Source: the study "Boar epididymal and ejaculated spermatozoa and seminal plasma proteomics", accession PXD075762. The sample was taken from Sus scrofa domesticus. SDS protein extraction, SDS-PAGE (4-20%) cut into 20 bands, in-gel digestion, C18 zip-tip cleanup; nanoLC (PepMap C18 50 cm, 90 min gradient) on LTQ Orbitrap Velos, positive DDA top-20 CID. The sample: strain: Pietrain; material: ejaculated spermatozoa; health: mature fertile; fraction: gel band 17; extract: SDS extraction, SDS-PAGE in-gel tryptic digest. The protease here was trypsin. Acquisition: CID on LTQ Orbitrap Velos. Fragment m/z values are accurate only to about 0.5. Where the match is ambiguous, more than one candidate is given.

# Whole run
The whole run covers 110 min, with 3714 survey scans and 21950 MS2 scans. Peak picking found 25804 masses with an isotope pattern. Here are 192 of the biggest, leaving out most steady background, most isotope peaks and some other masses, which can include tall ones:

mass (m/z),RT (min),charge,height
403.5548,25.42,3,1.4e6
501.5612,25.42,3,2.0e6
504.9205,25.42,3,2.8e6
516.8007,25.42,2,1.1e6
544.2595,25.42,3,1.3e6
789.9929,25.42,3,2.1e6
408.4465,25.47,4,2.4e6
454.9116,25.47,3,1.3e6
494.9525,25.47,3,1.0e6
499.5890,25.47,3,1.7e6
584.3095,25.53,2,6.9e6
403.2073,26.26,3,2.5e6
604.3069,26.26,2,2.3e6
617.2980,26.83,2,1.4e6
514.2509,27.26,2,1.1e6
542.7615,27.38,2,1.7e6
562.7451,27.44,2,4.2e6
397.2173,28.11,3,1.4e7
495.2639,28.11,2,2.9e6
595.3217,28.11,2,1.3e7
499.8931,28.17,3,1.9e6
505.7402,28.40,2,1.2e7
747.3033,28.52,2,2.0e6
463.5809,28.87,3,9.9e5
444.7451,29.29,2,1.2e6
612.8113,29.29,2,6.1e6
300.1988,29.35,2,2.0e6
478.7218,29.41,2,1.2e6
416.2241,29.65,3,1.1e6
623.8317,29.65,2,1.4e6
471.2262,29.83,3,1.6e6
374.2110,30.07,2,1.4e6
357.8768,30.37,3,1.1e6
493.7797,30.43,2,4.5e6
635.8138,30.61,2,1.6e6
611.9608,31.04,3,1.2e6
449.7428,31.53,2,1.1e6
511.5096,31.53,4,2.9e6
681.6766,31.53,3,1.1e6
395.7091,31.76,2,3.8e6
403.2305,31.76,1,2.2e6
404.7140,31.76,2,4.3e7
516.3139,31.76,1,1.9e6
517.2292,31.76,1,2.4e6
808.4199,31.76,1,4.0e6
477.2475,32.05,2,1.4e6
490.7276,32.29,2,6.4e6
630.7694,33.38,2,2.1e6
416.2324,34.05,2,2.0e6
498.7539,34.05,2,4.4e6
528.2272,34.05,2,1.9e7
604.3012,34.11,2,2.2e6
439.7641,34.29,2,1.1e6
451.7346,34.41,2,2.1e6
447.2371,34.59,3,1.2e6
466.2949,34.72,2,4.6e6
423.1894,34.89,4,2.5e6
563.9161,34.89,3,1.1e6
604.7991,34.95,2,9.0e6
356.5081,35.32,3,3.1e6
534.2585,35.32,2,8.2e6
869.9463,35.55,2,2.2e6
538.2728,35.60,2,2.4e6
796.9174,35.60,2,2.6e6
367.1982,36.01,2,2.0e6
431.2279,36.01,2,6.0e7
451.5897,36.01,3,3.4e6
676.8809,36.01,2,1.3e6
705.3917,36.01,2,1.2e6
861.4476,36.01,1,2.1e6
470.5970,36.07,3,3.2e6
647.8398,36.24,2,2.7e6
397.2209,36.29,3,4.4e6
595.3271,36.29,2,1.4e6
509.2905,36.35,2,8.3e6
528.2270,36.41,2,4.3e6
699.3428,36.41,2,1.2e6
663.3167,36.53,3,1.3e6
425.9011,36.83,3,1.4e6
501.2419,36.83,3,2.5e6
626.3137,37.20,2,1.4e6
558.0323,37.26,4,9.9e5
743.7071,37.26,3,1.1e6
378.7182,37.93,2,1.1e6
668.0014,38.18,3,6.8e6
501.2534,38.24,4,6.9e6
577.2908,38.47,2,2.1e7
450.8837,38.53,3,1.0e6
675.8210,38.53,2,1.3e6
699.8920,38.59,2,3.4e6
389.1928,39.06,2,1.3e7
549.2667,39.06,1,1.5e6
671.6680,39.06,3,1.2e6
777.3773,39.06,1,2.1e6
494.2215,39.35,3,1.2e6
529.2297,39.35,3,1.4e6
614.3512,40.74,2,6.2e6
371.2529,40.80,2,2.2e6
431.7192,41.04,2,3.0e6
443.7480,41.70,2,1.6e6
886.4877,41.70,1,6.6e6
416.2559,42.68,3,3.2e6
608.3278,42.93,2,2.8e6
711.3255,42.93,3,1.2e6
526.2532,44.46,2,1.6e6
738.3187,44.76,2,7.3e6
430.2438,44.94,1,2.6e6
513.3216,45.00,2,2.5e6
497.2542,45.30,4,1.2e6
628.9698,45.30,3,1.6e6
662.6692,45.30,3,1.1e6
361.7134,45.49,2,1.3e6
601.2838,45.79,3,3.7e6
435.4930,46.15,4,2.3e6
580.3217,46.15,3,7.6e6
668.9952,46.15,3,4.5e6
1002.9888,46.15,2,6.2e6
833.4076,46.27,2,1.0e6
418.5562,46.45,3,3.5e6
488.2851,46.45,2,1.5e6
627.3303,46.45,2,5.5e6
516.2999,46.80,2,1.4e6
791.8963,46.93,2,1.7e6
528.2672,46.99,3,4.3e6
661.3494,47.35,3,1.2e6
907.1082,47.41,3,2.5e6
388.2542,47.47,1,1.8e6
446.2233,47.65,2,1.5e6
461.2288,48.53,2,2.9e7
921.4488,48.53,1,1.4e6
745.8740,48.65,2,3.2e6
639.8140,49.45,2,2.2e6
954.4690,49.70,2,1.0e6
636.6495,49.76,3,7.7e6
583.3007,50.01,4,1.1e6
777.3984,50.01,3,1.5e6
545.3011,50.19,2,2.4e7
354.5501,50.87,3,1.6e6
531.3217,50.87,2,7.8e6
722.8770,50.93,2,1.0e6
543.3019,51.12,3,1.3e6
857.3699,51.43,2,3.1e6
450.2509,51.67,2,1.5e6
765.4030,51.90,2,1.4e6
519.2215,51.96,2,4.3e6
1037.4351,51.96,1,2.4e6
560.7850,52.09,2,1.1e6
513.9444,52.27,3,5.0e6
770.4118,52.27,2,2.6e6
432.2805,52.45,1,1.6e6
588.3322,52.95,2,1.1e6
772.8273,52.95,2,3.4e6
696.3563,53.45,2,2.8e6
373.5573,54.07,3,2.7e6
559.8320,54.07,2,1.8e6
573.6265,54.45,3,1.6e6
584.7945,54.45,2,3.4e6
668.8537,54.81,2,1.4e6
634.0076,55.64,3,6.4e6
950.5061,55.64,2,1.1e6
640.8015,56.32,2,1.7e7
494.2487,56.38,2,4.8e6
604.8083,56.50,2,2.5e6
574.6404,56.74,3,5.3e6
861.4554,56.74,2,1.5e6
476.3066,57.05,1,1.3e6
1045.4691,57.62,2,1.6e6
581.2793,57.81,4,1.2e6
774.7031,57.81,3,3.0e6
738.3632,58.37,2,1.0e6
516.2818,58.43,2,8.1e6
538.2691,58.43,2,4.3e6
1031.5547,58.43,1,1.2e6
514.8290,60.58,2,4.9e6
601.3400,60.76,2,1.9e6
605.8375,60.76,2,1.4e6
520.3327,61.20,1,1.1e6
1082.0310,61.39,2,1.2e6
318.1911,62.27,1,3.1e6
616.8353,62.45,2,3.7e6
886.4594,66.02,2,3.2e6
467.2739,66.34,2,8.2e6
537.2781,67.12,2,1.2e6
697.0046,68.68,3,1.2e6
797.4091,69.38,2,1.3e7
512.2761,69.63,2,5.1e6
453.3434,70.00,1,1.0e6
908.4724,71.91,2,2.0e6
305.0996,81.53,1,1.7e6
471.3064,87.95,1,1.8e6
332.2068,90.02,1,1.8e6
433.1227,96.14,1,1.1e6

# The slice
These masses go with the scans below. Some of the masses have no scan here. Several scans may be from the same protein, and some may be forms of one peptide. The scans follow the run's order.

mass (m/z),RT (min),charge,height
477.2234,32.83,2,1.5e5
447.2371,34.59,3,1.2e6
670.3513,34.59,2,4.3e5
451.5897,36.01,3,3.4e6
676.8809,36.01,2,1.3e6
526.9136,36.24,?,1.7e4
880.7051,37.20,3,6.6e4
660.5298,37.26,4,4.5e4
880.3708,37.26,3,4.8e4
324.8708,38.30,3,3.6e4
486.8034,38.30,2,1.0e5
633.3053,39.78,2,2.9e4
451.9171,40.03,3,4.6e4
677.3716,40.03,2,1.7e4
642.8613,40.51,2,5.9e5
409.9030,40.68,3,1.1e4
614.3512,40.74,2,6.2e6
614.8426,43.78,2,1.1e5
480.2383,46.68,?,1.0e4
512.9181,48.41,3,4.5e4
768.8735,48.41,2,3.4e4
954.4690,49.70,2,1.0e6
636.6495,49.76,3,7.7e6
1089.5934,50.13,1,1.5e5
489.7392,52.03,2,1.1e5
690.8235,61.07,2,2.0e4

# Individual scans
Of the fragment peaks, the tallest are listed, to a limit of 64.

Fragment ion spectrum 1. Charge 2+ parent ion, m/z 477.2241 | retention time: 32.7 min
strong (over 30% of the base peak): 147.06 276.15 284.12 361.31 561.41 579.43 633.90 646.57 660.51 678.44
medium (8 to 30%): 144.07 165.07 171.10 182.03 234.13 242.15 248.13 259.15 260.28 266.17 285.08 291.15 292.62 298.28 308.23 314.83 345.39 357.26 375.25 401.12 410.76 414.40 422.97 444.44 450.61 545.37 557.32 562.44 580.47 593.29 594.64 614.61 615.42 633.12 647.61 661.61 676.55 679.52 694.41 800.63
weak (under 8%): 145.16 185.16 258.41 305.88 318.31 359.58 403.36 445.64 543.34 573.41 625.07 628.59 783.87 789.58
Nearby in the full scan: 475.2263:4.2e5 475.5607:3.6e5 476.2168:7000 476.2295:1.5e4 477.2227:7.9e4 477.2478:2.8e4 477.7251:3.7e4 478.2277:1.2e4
Peak identities: 147.06 = y1, 260.28 = y2, 361.31 = y3, 579.43 = y4, 678.44 = y5, 276.15 = b2, 375.25 = b3, 593.29 = b4, 694.41 = b5, 357.26 = b3-H2O, 248.13 = a2, 580.47 = y4 M+1, 679.52 = y5 M+1
Sequences that fit:
- DC(+57.02)VW(+31.99)TIK (high)

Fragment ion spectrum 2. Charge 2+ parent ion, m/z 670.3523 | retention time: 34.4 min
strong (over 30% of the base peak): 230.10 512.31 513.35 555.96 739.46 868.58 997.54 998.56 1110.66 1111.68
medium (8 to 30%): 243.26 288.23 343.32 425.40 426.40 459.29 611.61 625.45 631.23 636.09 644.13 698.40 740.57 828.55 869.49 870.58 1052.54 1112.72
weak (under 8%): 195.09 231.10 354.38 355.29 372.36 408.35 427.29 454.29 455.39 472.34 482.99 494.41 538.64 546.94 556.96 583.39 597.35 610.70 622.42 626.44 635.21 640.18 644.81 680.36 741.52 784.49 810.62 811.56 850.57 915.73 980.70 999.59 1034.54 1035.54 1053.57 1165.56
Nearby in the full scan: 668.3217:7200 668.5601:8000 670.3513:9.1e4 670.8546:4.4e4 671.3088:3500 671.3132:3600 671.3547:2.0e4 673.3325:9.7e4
Peak identities: 288.23 = y2, 425.40 = y3, 512.31 = y4, 625.45 = y5, 739.46 = y6, 868.58 = y7, 997.54 = y8, 1110.66 = y9, 555.96 = y9^2, 230.10 = b2, 343.32 = b3, 472.34 = b4, 828.55 = b7, 1052.54 = b9, 1165.56 = b10, 408.35 = y3-NH3, 494.41 = y4-H2O, 850.57 = y7-H2O, 454.29 = b4-H2O, 698.40 = b6-NH3, 811.56 = b7-NH3, 1034.54 = b9-H2O, 1035.54 = b9-NH3, 513.35 = y4 M+1, 626.44 = y5 M+1, 740.57 = y6 M+1, 869.49 = y7 M+1, 998.56 = y8 M+1, 1053.57 = b9 M+1, 1111.68 = y9 M+1
Sequences that fit:
- TQLEENISHLR (very high)

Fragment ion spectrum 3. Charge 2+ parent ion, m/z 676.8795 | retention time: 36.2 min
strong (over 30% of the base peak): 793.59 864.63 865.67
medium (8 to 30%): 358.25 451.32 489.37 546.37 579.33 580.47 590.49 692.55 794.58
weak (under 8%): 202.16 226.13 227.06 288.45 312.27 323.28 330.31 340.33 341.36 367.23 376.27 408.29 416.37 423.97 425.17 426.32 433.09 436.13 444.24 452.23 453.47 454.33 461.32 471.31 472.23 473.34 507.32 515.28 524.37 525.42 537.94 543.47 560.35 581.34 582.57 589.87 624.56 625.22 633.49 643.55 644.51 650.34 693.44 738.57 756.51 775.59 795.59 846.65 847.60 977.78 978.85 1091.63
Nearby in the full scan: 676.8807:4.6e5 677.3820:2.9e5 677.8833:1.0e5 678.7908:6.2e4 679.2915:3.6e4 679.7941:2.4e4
Peak identities: 451.32 = y3, 579.33 = y4, 692.55 = y5, 793.59 = y6, 864.63 = y7, 977.78 = y8, 546.37 = y9^2, 376.27 = b4, 489.37 = b5, 560.35 = b6, 775.59 = y6-H2O, 846.65 = y7-H2O, 358.25 = b4-H2O, 471.31 = b5-H2O, 756.51 = b8-H2O, 461.32 = a5, 452.23 = y3 M+1, 693.44 = y5 M+1, 794.58 = y6 M+1, 865.67 = y7 M+1, 978.85 = y8 M+1
Sequences that fit:
- SSSNIATIKYLR (very high)

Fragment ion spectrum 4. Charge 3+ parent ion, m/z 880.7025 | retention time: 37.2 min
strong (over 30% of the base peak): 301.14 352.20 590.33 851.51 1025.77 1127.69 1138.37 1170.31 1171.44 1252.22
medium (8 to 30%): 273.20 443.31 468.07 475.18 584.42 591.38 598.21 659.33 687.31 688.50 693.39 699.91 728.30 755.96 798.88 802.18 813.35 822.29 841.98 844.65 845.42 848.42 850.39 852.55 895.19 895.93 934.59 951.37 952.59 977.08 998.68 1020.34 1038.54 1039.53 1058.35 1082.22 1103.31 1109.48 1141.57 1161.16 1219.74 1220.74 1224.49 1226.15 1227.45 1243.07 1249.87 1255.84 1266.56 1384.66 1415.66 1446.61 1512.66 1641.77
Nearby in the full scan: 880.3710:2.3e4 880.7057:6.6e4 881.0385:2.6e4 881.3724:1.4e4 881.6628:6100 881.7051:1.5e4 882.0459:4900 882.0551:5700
Peak identities: 688.50 = y6, 851.51 = y7, 998.68 = y8, 1127.69 = y9, 1415.66 = y11, 977.08 = y15^2, 1025.77 = y16^2, 1170.31 = y18^2, 301.14 = b2, 590.33 = b4, 687.31 = b5, 850.39 = b6, 951.37 = b7, 1038.54 = b8, 1224.49 = b9, 1384.66 = b10, 1512.66 = b11, 1641.77 = b12, 584.42 = y5-NH3, 1109.48 = y9-H2O, 1161.16 = y18-H2O^2, 273.20 = a2, 659.33 = a5, 895.19 = b13^2 or y14^2, 1020.34 = b8-H2O or b15^2, 591.38 = b4 M+1, 852.55 = y7 M+1
Sequences that fit:
- HYC(+57.02)EPYTSWC(+57.02)QEM(+15.99)YSQTKPK isolated at M+1 (low)
- HYC(+57.02)EPYTSWC(+57.02)Q(+0.98)EM(+15.99)YSQTKPK (very low)
The 1 Da shift has two readings: isotope or deamidation.

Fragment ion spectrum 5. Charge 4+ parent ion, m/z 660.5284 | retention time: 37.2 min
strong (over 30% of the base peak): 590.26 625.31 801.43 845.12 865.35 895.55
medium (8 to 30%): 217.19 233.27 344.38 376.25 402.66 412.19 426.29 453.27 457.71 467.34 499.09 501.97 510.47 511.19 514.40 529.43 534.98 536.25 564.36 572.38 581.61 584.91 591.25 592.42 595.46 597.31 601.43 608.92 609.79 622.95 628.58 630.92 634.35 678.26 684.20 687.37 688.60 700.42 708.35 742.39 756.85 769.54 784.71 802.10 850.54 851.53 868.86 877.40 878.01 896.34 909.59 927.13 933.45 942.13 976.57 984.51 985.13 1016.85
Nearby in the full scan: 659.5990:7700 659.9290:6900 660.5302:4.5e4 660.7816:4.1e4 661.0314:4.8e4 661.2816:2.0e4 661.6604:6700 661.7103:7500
Peak identities: 601.43 = y5, 688.60 = y6, 851.53 = y7, 628.58 = y10^2, 708.35 = y11^2, 801.43 = y12^2, 845.12 = y13^2, 895.55 = y14^2, 590.26 = b4, 687.37 = b5, 344.38 = b5^2, 756.85 = b11^2, 976.57 = b14^2, 933.45 = b7-H2O, 591.25 = b4 M+1
Sequences that fit:
- HYC(+57.02)EPYTSWC(+57.02)QEM(+15.99)YSQTKPK (very high)

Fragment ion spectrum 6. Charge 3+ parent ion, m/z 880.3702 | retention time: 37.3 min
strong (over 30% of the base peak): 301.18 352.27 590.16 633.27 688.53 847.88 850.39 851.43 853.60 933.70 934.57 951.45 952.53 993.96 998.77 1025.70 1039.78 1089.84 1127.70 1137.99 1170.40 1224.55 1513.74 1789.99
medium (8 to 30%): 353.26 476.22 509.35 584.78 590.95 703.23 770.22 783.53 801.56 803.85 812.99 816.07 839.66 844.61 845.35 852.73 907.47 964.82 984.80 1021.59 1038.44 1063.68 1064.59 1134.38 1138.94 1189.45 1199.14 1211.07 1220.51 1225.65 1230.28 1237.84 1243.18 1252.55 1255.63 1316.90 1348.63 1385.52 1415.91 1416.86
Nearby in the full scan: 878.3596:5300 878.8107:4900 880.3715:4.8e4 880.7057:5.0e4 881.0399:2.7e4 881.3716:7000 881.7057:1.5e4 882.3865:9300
Same neutral mass as scan 5, in a different charge state and at about the same time. Recurring here: that scan's b4, y6, y7, y12^2 and y13^2.
Peak identities: 688.53 = y6, 851.43 = y7, 998.77 = y8, 1127.70 = y9, 1255.63 = y10, 1415.91 = y11, 801.56 = y12^2, 845.35 = y13^2, 1789.99 = y14, 1025.70 = y16^2, 1089.84 = y17^2, 1170.40 = y18^2, 301.18 = b2, 590.16 = b4, 850.39 = b6, 951.45 = b7, 476.22 = b7^2, 1038.44 = b8, 1224.55 = b9, 1134.38 = b17^2, 1189.45 = b18-H2O^2, 1225.65 = b9 M+1
Sequences that fit:
- HYC(+57.02)EPYTSWC(+57.02)QEM(+15.99)YSQTKPK (very high)

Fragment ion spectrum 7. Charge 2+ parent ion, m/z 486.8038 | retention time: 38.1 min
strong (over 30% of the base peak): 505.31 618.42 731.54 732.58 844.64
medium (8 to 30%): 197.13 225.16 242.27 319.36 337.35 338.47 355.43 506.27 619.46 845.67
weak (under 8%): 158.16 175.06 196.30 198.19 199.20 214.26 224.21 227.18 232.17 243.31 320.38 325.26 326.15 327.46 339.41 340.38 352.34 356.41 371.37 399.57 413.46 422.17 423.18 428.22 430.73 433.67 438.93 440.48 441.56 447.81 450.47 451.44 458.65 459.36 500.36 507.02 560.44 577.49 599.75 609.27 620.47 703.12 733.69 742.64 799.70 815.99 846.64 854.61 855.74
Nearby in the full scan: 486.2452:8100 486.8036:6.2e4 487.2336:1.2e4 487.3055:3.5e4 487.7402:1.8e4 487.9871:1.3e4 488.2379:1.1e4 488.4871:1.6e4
Peak identities: 232.17 = y2, 319.36 = y3, 505.31 = y4, 618.42 = y5, 731.54 = y6, 844.64 = y7, 242.27 = b2, 355.43 = b3, 224.21 = b2-H2O, 225.16 = b2-NH3, 337.35 = b3-H2O, 450.47 = b4-H2O, 451.44 = b4-NH3, 327.46 = a3, 440.48 = a4, 356.41 = b3 M+1, 506.27 = y4 M+1, 619.46 = y5 M+1, 732.58 = y6 M+1, 845.67 = y7 M+1
Sequences that fit:
- KILIWSGR (very high)

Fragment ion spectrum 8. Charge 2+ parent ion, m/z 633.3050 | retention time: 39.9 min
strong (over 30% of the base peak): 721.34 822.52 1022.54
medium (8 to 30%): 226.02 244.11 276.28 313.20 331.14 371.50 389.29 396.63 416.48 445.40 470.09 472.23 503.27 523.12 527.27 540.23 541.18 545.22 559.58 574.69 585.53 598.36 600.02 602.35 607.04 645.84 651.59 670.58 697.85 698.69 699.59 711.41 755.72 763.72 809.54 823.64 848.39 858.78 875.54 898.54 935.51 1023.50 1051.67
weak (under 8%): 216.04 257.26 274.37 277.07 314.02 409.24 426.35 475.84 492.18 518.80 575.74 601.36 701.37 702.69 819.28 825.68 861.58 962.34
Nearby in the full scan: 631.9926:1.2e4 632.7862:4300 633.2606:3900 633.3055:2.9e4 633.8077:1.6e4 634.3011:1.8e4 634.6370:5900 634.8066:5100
Peak identities: 276.28 = y2, 389.29 = y3, 503.27 = y4, 721.34 = y6, 822.52 = y7, 935.51 = y8, 1022.54 = y9, 244.11 = b2, 331.14 = b3, 545.22 = b5, 226.02 = b2-H2O, 313.20 = b3-H2O, 426.35 = b4-H2O, 527.27 = b5-H2O, 216.04 = a2, 823.64 = y7 M+1, 1023.50 = y9 M+1
Sequences that fit:
- NESLTSMNLEK (very high)

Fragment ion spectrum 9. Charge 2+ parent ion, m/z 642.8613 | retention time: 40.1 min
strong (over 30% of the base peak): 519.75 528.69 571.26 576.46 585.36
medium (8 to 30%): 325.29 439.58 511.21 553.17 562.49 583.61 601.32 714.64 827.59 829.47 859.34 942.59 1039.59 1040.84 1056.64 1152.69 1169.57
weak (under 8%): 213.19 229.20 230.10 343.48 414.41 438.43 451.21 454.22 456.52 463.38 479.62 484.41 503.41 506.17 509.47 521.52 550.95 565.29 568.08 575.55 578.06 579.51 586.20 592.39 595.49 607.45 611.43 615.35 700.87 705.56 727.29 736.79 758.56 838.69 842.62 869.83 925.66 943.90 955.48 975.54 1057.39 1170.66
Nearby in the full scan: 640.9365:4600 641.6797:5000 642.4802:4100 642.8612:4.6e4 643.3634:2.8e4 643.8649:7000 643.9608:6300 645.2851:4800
Peak identities: 229.20 = y2, 758.56 = y6, 829.47 = y7, 528.69 = y9^2, 1056.64 = b9, 1169.57 = b10, 585.36 = b10^2, 213.19 = b2-NH3, 438.43 = b4-H2O, 509.47 = b5-H2O, 611.43 = b6-NH3, 1039.59 = b9-NH3, 1152.69 = b10-NH3, 576.46 = b10-H2O^2, 325.29 = b3-H2O or y3-H2O, 942.59 = y8 or b8, 1170.66 = b10 M+1
Sequences that fit:
- QTIIATEK(+57.02)NIP (low)
- QTIIATE(+57.02)KNIP (very low)
Positional isomers that this scan does not fully resolve.

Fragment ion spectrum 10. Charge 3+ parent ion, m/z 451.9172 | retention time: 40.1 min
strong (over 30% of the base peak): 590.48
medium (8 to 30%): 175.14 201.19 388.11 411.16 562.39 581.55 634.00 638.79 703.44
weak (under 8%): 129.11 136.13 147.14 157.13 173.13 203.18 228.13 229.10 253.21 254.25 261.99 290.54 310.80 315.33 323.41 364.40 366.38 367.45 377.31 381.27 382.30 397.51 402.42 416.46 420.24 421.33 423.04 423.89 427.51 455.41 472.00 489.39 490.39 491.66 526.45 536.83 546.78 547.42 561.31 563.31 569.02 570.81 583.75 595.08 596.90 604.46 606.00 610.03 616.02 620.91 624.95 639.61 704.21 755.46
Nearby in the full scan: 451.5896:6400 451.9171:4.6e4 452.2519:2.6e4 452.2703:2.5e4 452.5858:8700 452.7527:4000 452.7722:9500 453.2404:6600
Peak identities: 489.39 = y8^2, 634.00 = y11^2, 562.39 = y4-NH3, 147.14 = a2, 175.14 = y1 or b2, 581.55 = b11-H2O^2 or y10-H2O^2, 590.48 = y10^2 or b11^2, 136.13 = Y immonium, 563.31 = y4-NH3 M+1
Sequences that fit:
- SSSN(+0.98)IATIKYLR (very high)

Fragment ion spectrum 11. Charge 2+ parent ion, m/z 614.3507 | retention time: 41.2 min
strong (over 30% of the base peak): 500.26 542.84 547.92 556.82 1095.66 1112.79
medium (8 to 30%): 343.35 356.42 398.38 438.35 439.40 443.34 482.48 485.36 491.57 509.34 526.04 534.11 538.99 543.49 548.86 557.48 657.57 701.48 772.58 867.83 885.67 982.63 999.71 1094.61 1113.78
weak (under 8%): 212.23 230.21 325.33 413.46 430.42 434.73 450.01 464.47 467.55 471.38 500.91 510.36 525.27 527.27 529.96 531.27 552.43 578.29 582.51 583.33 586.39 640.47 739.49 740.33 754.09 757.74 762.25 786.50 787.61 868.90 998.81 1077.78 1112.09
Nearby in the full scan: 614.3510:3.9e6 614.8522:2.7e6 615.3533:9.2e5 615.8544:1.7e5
Peak identities: 471.38 = y4, 701.48 = y6, 772.58 = y7, 998.81 = y9, 230.21 = b2, 999.71 = b9, 1112.79 = b10, 556.82 = b10^2, 582.51 = y5-H2O, 212.23 = b2-H2O, 438.35 = b4-H2O, 739.49 = b7-H2O, 982.63 = b9-NH3, 1095.66 = b10-NH3, 547.92 = b10-H2O^2, 343.35 = y3 or b3, 443.34 = y8^2 or b8^2, 500.26 = y9^2 or b9^2, 885.67 = y8 or b8, 740.33 = b7-H2O M+1, 1113.78 = b10 M+1
Sequences that fit:
- QTIIATEKNIP (very high)

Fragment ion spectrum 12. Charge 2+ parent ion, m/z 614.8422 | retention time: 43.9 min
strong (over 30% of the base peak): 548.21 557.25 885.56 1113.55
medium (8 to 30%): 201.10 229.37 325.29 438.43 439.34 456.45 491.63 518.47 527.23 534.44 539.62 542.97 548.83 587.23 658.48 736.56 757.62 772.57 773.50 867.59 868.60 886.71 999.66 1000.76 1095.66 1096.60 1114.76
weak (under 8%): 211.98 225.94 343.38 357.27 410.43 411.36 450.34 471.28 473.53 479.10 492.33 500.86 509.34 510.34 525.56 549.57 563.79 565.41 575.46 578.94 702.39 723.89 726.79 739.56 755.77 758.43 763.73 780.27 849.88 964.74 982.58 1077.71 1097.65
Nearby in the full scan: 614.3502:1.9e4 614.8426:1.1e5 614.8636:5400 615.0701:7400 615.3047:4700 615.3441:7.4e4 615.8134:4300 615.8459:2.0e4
Peak identities: 229.37 = y2, 702.39 = y6, 773.50 = y7, 999.66 = y9, 343.38 = b3, 456.45 = b4, 757.62 = b7, 885.56 = b8, 1000.76 = b9, 1113.55 = b10, 557.25 = b10^2, 325.29 = b3-H2O, 438.43 = b4-H2O, 509.34 = b5-H2O, 739.56 = b7-H2O, 867.59 = b8-H2O, 1095.66 = b10-H2O, 758.43 = b7 M+1
Sequences that fit:
- QTIIATEKN(+0.98)IP (very high)

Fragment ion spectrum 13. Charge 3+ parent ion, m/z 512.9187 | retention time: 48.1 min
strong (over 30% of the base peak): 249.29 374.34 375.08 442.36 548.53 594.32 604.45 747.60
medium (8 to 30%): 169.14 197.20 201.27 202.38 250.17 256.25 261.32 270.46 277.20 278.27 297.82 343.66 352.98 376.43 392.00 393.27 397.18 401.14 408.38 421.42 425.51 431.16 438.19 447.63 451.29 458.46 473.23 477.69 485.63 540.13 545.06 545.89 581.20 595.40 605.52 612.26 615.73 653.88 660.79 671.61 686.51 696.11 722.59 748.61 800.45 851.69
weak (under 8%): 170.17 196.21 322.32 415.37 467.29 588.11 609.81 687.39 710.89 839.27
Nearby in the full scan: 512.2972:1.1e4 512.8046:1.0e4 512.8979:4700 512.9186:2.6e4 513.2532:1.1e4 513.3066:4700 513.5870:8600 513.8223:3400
Peak identities: 261.32 = y2, 594.32 = y4, 722.59 = y5, 548.53 = y8^2, 256.25 = b2, 442.36 = b3, 270.46 = b4^2, 686.51 = b5, 343.66 = b5^2, 408.38 = b6^2, 696.11 = b10^2, 595.40 = y4 M+1, 687.39 = b5 M+1
Sequences that fit:
- RVWPM(+15.99)EQFWNK (very high)

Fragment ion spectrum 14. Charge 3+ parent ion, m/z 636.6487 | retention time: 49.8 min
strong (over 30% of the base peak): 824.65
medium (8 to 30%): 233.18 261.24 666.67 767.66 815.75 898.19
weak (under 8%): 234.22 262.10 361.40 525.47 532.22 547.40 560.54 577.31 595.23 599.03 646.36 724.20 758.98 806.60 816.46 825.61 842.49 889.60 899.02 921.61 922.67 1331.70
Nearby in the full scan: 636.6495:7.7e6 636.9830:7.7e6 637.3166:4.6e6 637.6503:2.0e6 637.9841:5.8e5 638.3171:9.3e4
Peak identities: 547.40 = y4, 806.60 = y6, 921.61 = y7, 1331.70 = y11, 666.67 = y11^2, 724.20 = y12^2, 767.66 = y13^2, 824.65 = y14^2, 898.19 = y15^2, 599.03 = y15^3, 261.24 = b2, 577.31 = b5, 233.18 = a2, 815.75 = y14-H2O^2 or b14-H2O^2, 922.67 = y7 M+1
Sequences that fit:
- IFNSDGPQKDC(+57.02)VWTIK (very high)

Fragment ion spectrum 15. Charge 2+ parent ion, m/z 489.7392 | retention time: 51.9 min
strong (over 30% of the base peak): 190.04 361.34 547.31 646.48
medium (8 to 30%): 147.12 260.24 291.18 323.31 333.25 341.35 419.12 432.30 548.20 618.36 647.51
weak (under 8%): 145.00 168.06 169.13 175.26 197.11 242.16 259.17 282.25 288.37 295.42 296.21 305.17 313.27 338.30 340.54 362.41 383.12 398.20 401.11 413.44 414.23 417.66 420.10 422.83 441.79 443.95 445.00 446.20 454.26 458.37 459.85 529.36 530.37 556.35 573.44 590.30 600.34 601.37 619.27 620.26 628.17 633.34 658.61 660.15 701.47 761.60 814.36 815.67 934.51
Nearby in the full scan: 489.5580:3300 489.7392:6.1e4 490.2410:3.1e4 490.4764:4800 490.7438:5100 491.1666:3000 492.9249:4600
Compared with scan 1, the neutral mass is about 25.03 Da heavier. Shared peaks include that scan's y1, y2 and y3. Moved by the same mass: scan 1's b4 to 618.36.
Peak identities: 147.12 = y1, 260.24 = y2, 361.34 = y3, 547.31 = y4, 646.48 = y5, 333.25 = b2, 432.30 = b3, 618.36 = b4, 529.36 = y4-H2O, 414.23 = b3-H2O, 600.34 = b4-H2O, 701.47 = b5-H2O, 814.36 = b6-H2O, 305.17 = a2, 362.41 = y3 M+1, 548.20 = y4 M+1, 619.27 = b4 M+1, 647.51 = y5 M+1
Sequences that fit:
- D(+57.02)C(+57.02)VWTIK (high)

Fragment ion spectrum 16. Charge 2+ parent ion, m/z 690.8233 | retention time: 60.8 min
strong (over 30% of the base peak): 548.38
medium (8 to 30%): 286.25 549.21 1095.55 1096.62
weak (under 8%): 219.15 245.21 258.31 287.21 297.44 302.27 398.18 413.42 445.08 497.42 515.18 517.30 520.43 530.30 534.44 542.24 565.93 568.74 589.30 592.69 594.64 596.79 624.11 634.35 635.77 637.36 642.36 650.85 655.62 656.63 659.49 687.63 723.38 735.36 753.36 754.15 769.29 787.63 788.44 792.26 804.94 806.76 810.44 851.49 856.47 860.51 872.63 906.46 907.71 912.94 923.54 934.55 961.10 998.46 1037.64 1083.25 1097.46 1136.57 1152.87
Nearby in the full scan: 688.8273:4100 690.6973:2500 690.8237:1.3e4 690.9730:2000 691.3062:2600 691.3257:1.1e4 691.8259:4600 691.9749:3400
Relative to scan 13, the neutral mass is about 156.10 Da lighter. Shared peaks include scan 13's y8^2. Shifted by that mass: scan 13's b3 to 286.25 (b2 here), b5 to 530.30 (b4 here).
Peak identities: 851.49 = y6, 998.46 = y7, 1095.55 = y8, 548.38 = y8^2, 286.25 = b2, 530.30 = b4, 659.49 = b5, 934.55 = b7, 258.31 = a2, 906.46 = a7
Sequences that fit:
- VWPM(+15.99)EQFWNK (very high)

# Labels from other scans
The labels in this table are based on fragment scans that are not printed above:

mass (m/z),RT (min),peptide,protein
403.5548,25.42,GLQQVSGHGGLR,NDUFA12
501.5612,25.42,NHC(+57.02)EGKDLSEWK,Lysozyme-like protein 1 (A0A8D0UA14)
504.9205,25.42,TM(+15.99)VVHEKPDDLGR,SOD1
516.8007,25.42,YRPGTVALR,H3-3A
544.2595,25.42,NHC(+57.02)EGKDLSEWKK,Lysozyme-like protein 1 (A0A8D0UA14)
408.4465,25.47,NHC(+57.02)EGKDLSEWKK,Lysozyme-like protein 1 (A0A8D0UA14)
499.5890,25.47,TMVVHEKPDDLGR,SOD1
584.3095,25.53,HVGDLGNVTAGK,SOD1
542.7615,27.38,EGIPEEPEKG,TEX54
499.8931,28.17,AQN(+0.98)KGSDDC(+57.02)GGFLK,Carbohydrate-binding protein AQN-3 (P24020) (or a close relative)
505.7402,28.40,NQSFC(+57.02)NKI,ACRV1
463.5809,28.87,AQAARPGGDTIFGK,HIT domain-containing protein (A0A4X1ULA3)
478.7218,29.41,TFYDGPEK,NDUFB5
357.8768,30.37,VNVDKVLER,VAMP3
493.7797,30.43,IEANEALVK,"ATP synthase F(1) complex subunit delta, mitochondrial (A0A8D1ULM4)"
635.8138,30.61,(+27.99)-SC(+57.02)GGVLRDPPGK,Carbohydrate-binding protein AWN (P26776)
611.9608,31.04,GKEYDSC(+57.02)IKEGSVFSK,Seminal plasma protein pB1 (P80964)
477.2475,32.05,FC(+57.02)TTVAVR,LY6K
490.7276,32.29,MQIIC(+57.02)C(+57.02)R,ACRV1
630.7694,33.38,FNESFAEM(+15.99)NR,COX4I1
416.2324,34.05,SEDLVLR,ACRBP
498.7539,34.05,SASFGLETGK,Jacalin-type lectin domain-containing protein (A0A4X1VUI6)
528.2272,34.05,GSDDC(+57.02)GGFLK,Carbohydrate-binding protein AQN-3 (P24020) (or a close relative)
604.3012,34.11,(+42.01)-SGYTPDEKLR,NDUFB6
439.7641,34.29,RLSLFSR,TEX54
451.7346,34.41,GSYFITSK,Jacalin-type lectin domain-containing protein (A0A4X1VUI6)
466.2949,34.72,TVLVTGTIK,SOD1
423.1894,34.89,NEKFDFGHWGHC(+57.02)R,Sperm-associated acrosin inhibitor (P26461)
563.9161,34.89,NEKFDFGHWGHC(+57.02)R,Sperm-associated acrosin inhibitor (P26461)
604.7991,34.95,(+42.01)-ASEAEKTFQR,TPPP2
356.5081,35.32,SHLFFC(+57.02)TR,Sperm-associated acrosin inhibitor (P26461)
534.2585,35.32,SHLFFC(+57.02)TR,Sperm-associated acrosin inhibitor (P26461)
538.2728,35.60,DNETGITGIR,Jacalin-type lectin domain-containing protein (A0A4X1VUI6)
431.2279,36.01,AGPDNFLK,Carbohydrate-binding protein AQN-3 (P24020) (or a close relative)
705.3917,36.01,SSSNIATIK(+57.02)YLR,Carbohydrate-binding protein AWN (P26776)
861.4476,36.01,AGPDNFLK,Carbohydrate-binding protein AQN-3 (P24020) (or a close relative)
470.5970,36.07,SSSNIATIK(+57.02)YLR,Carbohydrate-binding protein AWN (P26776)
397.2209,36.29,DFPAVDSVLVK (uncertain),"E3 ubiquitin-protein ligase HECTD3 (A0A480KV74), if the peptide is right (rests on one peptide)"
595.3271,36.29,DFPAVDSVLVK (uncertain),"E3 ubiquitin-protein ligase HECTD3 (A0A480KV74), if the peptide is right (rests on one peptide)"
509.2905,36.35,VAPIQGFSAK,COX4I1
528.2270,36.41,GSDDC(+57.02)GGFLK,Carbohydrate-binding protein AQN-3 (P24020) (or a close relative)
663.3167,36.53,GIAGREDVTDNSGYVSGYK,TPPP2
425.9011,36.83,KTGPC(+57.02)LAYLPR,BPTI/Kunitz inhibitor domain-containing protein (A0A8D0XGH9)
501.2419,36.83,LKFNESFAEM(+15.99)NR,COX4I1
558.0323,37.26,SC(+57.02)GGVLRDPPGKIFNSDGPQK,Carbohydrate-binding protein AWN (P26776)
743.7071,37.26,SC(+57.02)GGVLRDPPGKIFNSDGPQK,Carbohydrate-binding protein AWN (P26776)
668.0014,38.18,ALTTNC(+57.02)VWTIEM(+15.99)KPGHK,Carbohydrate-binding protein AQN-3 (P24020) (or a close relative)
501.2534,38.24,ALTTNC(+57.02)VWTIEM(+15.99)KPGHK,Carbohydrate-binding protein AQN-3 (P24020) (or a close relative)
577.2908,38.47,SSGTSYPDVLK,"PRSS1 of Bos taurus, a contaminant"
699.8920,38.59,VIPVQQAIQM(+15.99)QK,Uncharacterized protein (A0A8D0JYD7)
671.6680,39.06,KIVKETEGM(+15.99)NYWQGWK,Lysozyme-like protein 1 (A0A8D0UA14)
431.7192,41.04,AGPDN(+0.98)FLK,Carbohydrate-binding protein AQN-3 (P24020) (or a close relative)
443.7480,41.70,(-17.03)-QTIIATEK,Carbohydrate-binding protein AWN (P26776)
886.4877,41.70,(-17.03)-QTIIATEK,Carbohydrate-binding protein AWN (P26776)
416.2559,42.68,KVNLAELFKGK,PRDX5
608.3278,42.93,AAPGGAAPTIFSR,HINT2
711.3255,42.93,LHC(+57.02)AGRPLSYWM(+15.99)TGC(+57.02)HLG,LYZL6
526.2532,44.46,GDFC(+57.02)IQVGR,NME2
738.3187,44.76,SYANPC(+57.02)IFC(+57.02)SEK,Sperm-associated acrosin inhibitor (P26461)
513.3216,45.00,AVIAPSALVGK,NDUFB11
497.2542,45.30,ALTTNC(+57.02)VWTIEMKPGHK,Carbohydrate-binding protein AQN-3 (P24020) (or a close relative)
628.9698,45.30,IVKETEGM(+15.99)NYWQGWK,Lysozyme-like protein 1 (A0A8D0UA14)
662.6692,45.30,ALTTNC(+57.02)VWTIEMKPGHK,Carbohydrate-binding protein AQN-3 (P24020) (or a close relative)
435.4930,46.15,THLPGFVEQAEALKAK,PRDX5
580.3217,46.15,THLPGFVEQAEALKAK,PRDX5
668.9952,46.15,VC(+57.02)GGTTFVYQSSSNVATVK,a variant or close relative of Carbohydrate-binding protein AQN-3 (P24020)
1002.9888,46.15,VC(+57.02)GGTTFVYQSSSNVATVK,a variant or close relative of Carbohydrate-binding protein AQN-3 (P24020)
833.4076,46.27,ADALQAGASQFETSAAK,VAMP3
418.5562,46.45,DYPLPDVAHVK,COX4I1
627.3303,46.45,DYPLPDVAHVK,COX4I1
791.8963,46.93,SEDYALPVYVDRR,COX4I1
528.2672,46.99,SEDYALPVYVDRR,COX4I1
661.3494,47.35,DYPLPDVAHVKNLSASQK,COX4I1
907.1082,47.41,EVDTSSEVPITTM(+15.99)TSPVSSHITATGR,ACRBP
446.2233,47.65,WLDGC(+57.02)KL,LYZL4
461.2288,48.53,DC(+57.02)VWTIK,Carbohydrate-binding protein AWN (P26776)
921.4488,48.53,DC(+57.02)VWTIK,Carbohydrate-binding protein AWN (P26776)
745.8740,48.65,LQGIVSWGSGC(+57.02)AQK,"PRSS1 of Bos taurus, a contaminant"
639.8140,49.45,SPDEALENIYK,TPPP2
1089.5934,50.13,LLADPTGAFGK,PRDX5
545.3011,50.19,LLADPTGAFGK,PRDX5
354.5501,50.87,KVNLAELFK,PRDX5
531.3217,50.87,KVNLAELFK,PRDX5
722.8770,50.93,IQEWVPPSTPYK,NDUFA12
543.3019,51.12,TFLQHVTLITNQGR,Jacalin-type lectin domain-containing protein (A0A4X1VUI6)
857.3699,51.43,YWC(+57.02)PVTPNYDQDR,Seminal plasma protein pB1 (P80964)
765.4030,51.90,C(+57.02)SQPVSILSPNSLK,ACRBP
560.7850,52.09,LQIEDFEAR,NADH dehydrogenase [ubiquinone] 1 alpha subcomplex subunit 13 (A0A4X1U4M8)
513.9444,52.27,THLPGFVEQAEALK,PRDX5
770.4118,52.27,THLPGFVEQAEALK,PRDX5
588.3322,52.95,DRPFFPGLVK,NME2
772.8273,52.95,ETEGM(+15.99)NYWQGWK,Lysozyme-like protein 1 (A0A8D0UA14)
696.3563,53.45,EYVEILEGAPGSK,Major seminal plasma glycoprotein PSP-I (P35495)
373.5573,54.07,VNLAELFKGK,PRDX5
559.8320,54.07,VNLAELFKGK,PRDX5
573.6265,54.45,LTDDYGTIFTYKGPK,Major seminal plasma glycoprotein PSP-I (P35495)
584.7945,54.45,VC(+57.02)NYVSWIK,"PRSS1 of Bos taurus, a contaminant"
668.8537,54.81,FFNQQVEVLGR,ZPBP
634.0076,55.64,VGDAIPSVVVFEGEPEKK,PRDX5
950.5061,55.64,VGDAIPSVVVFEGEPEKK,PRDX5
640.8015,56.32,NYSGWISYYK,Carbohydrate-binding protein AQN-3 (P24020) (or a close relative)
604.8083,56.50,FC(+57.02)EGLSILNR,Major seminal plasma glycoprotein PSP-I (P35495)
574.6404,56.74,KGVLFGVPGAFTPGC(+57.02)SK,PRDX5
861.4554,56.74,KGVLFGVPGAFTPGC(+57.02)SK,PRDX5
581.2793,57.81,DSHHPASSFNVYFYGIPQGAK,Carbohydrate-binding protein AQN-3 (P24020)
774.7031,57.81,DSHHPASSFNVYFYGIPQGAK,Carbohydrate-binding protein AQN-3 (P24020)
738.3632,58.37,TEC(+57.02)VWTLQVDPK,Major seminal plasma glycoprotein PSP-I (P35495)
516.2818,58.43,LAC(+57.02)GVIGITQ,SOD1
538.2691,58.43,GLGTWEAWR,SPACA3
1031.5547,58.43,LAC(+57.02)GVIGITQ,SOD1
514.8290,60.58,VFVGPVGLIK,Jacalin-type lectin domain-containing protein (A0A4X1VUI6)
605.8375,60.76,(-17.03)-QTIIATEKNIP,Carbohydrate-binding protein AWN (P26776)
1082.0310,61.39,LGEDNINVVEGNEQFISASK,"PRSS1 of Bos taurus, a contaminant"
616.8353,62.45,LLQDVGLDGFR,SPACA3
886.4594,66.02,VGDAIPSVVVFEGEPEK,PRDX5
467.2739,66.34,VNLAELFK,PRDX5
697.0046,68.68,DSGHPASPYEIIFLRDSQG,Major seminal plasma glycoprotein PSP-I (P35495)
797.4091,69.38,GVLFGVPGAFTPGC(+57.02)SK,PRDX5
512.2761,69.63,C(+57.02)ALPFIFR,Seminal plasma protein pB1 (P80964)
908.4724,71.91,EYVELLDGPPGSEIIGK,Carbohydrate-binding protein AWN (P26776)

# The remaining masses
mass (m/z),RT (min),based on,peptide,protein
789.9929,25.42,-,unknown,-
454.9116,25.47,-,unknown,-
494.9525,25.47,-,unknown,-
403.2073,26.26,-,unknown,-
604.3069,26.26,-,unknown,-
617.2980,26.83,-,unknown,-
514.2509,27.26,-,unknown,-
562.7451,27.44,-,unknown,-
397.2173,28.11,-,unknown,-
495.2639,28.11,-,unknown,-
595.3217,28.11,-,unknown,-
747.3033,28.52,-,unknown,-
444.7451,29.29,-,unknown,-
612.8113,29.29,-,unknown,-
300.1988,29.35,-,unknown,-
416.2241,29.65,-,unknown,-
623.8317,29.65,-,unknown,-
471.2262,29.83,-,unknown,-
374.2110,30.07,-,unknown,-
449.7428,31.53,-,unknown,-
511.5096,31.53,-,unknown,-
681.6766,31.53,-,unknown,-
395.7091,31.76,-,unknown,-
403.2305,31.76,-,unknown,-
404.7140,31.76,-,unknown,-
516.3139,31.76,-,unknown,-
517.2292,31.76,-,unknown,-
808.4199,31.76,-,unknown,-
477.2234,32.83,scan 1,DC(+57.02)VW(+31.99)TIK,Carbohydrate-binding protein AWN (P26776)
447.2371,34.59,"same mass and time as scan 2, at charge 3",TQLEENISHLR,APOO
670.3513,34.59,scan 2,TQLEENISHLR,APOO
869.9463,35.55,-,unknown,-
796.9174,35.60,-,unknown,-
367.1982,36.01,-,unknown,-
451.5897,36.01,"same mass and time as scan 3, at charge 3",SSSNIATIKYLR,Carbohydrate-binding protein AWN (P26776)
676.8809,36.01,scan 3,SSSNIATIKYLR,Carbohydrate-binding protein AWN (P26776)
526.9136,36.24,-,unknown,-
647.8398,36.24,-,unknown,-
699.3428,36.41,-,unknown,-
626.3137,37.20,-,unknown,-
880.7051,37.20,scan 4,HYC(+57.02)EPYTSWC(+57.02)QEM(+15.99)YSQTKPK isolated at M+1 (uncertain),APOO
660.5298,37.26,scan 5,HYC(+57.02)EPYTSWC(+57.02)QEM(+15.99)YSQTKPK,APOO
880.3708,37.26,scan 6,HYC(+57.02)EPYTSWC(+57.02)QEM(+15.99)YSQTKPK,APOO
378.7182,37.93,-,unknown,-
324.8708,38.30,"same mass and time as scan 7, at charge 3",KILIWSGR,FAM162A
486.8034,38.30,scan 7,KILIWSGR,FAM162A
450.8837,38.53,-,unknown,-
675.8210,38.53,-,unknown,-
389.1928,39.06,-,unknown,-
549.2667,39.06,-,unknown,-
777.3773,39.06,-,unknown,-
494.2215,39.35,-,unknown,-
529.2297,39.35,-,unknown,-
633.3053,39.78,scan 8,NESLTSMNLEK,FAM162A
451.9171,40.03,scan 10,SSSN(+0.98)IATIKYLR,Carbohydrate-binding protein AWN (P26776)
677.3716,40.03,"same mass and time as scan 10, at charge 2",SSSN(+0.98)IATIKYLR,Carbohydrate-binding protein AWN (P26776)
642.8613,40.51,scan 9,QTIIATEK(+57.02)NIP (uncertain),"Carbohydrate-binding protein AWN (P26776), if the peptide is right"
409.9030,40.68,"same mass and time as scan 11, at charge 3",QTIIATEKNIP,Carbohydrate-binding protein AWN (P26776)
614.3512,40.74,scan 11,QTIIATEKNIP,Carbohydrate-binding protein AWN (P26776)
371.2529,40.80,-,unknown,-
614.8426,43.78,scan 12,QTIIATEKN(+0.98)IP,Carbohydrate-binding protein AWN (P26776)
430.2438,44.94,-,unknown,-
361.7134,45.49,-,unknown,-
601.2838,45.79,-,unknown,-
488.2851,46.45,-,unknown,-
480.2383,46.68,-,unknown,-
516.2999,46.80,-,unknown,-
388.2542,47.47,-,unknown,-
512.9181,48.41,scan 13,RVWPM(+15.99)EQFWNK,NDUFB6
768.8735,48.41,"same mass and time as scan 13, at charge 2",RVWPM(+15.99)EQFWNK,NDUFB6
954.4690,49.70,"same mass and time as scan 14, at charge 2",IFNSDGPQKDC(+57.02)VWTIK,Carbohydrate-binding protein AWN (P26776)
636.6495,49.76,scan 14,IFNSDGPQKDC(+57.02)VWTIK,Carbohydrate-binding protein AWN (P26776)
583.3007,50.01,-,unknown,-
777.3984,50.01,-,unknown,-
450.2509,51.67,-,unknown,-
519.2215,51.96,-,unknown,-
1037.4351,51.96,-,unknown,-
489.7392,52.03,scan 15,D(+57.02)C(+57.02)VWTIK,Carbohydrate-binding protein AWN (P26776)
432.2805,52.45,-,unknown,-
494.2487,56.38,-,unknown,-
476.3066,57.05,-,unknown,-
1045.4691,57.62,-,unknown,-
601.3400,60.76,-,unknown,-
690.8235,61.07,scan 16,VWPM(+15.99)EQFWNK,NDUFB6
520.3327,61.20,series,"probably an ethoxylated polymer, in a series 44.026 Da apart in neutral mass",-
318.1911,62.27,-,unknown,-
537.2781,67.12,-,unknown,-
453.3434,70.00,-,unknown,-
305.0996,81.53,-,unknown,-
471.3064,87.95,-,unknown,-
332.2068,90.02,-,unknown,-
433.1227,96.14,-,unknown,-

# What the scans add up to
- Scans 1, 3, 10, 11, 12, 14 and 15: 4 peptides of Carbohydrate-binding protein AWN (P26776). These scans cover residues 40-55, 103-114 and 143-153 of its 153 residues. Scan 9 may belong here too.
- Scans 2, 4, 5 and 6: 2 peptides of MICOS complex subunit (APOO, A0A8D1MC70). These scans cover residues 58-88 of its 198 residues.
- Scans 7 and 8: 2 peptides of Protein FAM162A (FAM162A, A0A8D1MEG5). These scans cover residues 72-79 and 132-142 of its 157 residues.
- Scans 13 and 16: 2 peptides of NADH dehydrogenase [ubiquinone] 1 beta subcomplex subunit 6 (NDUFB6, Q29259). These scans cover residues 39-49 of its 128 residues.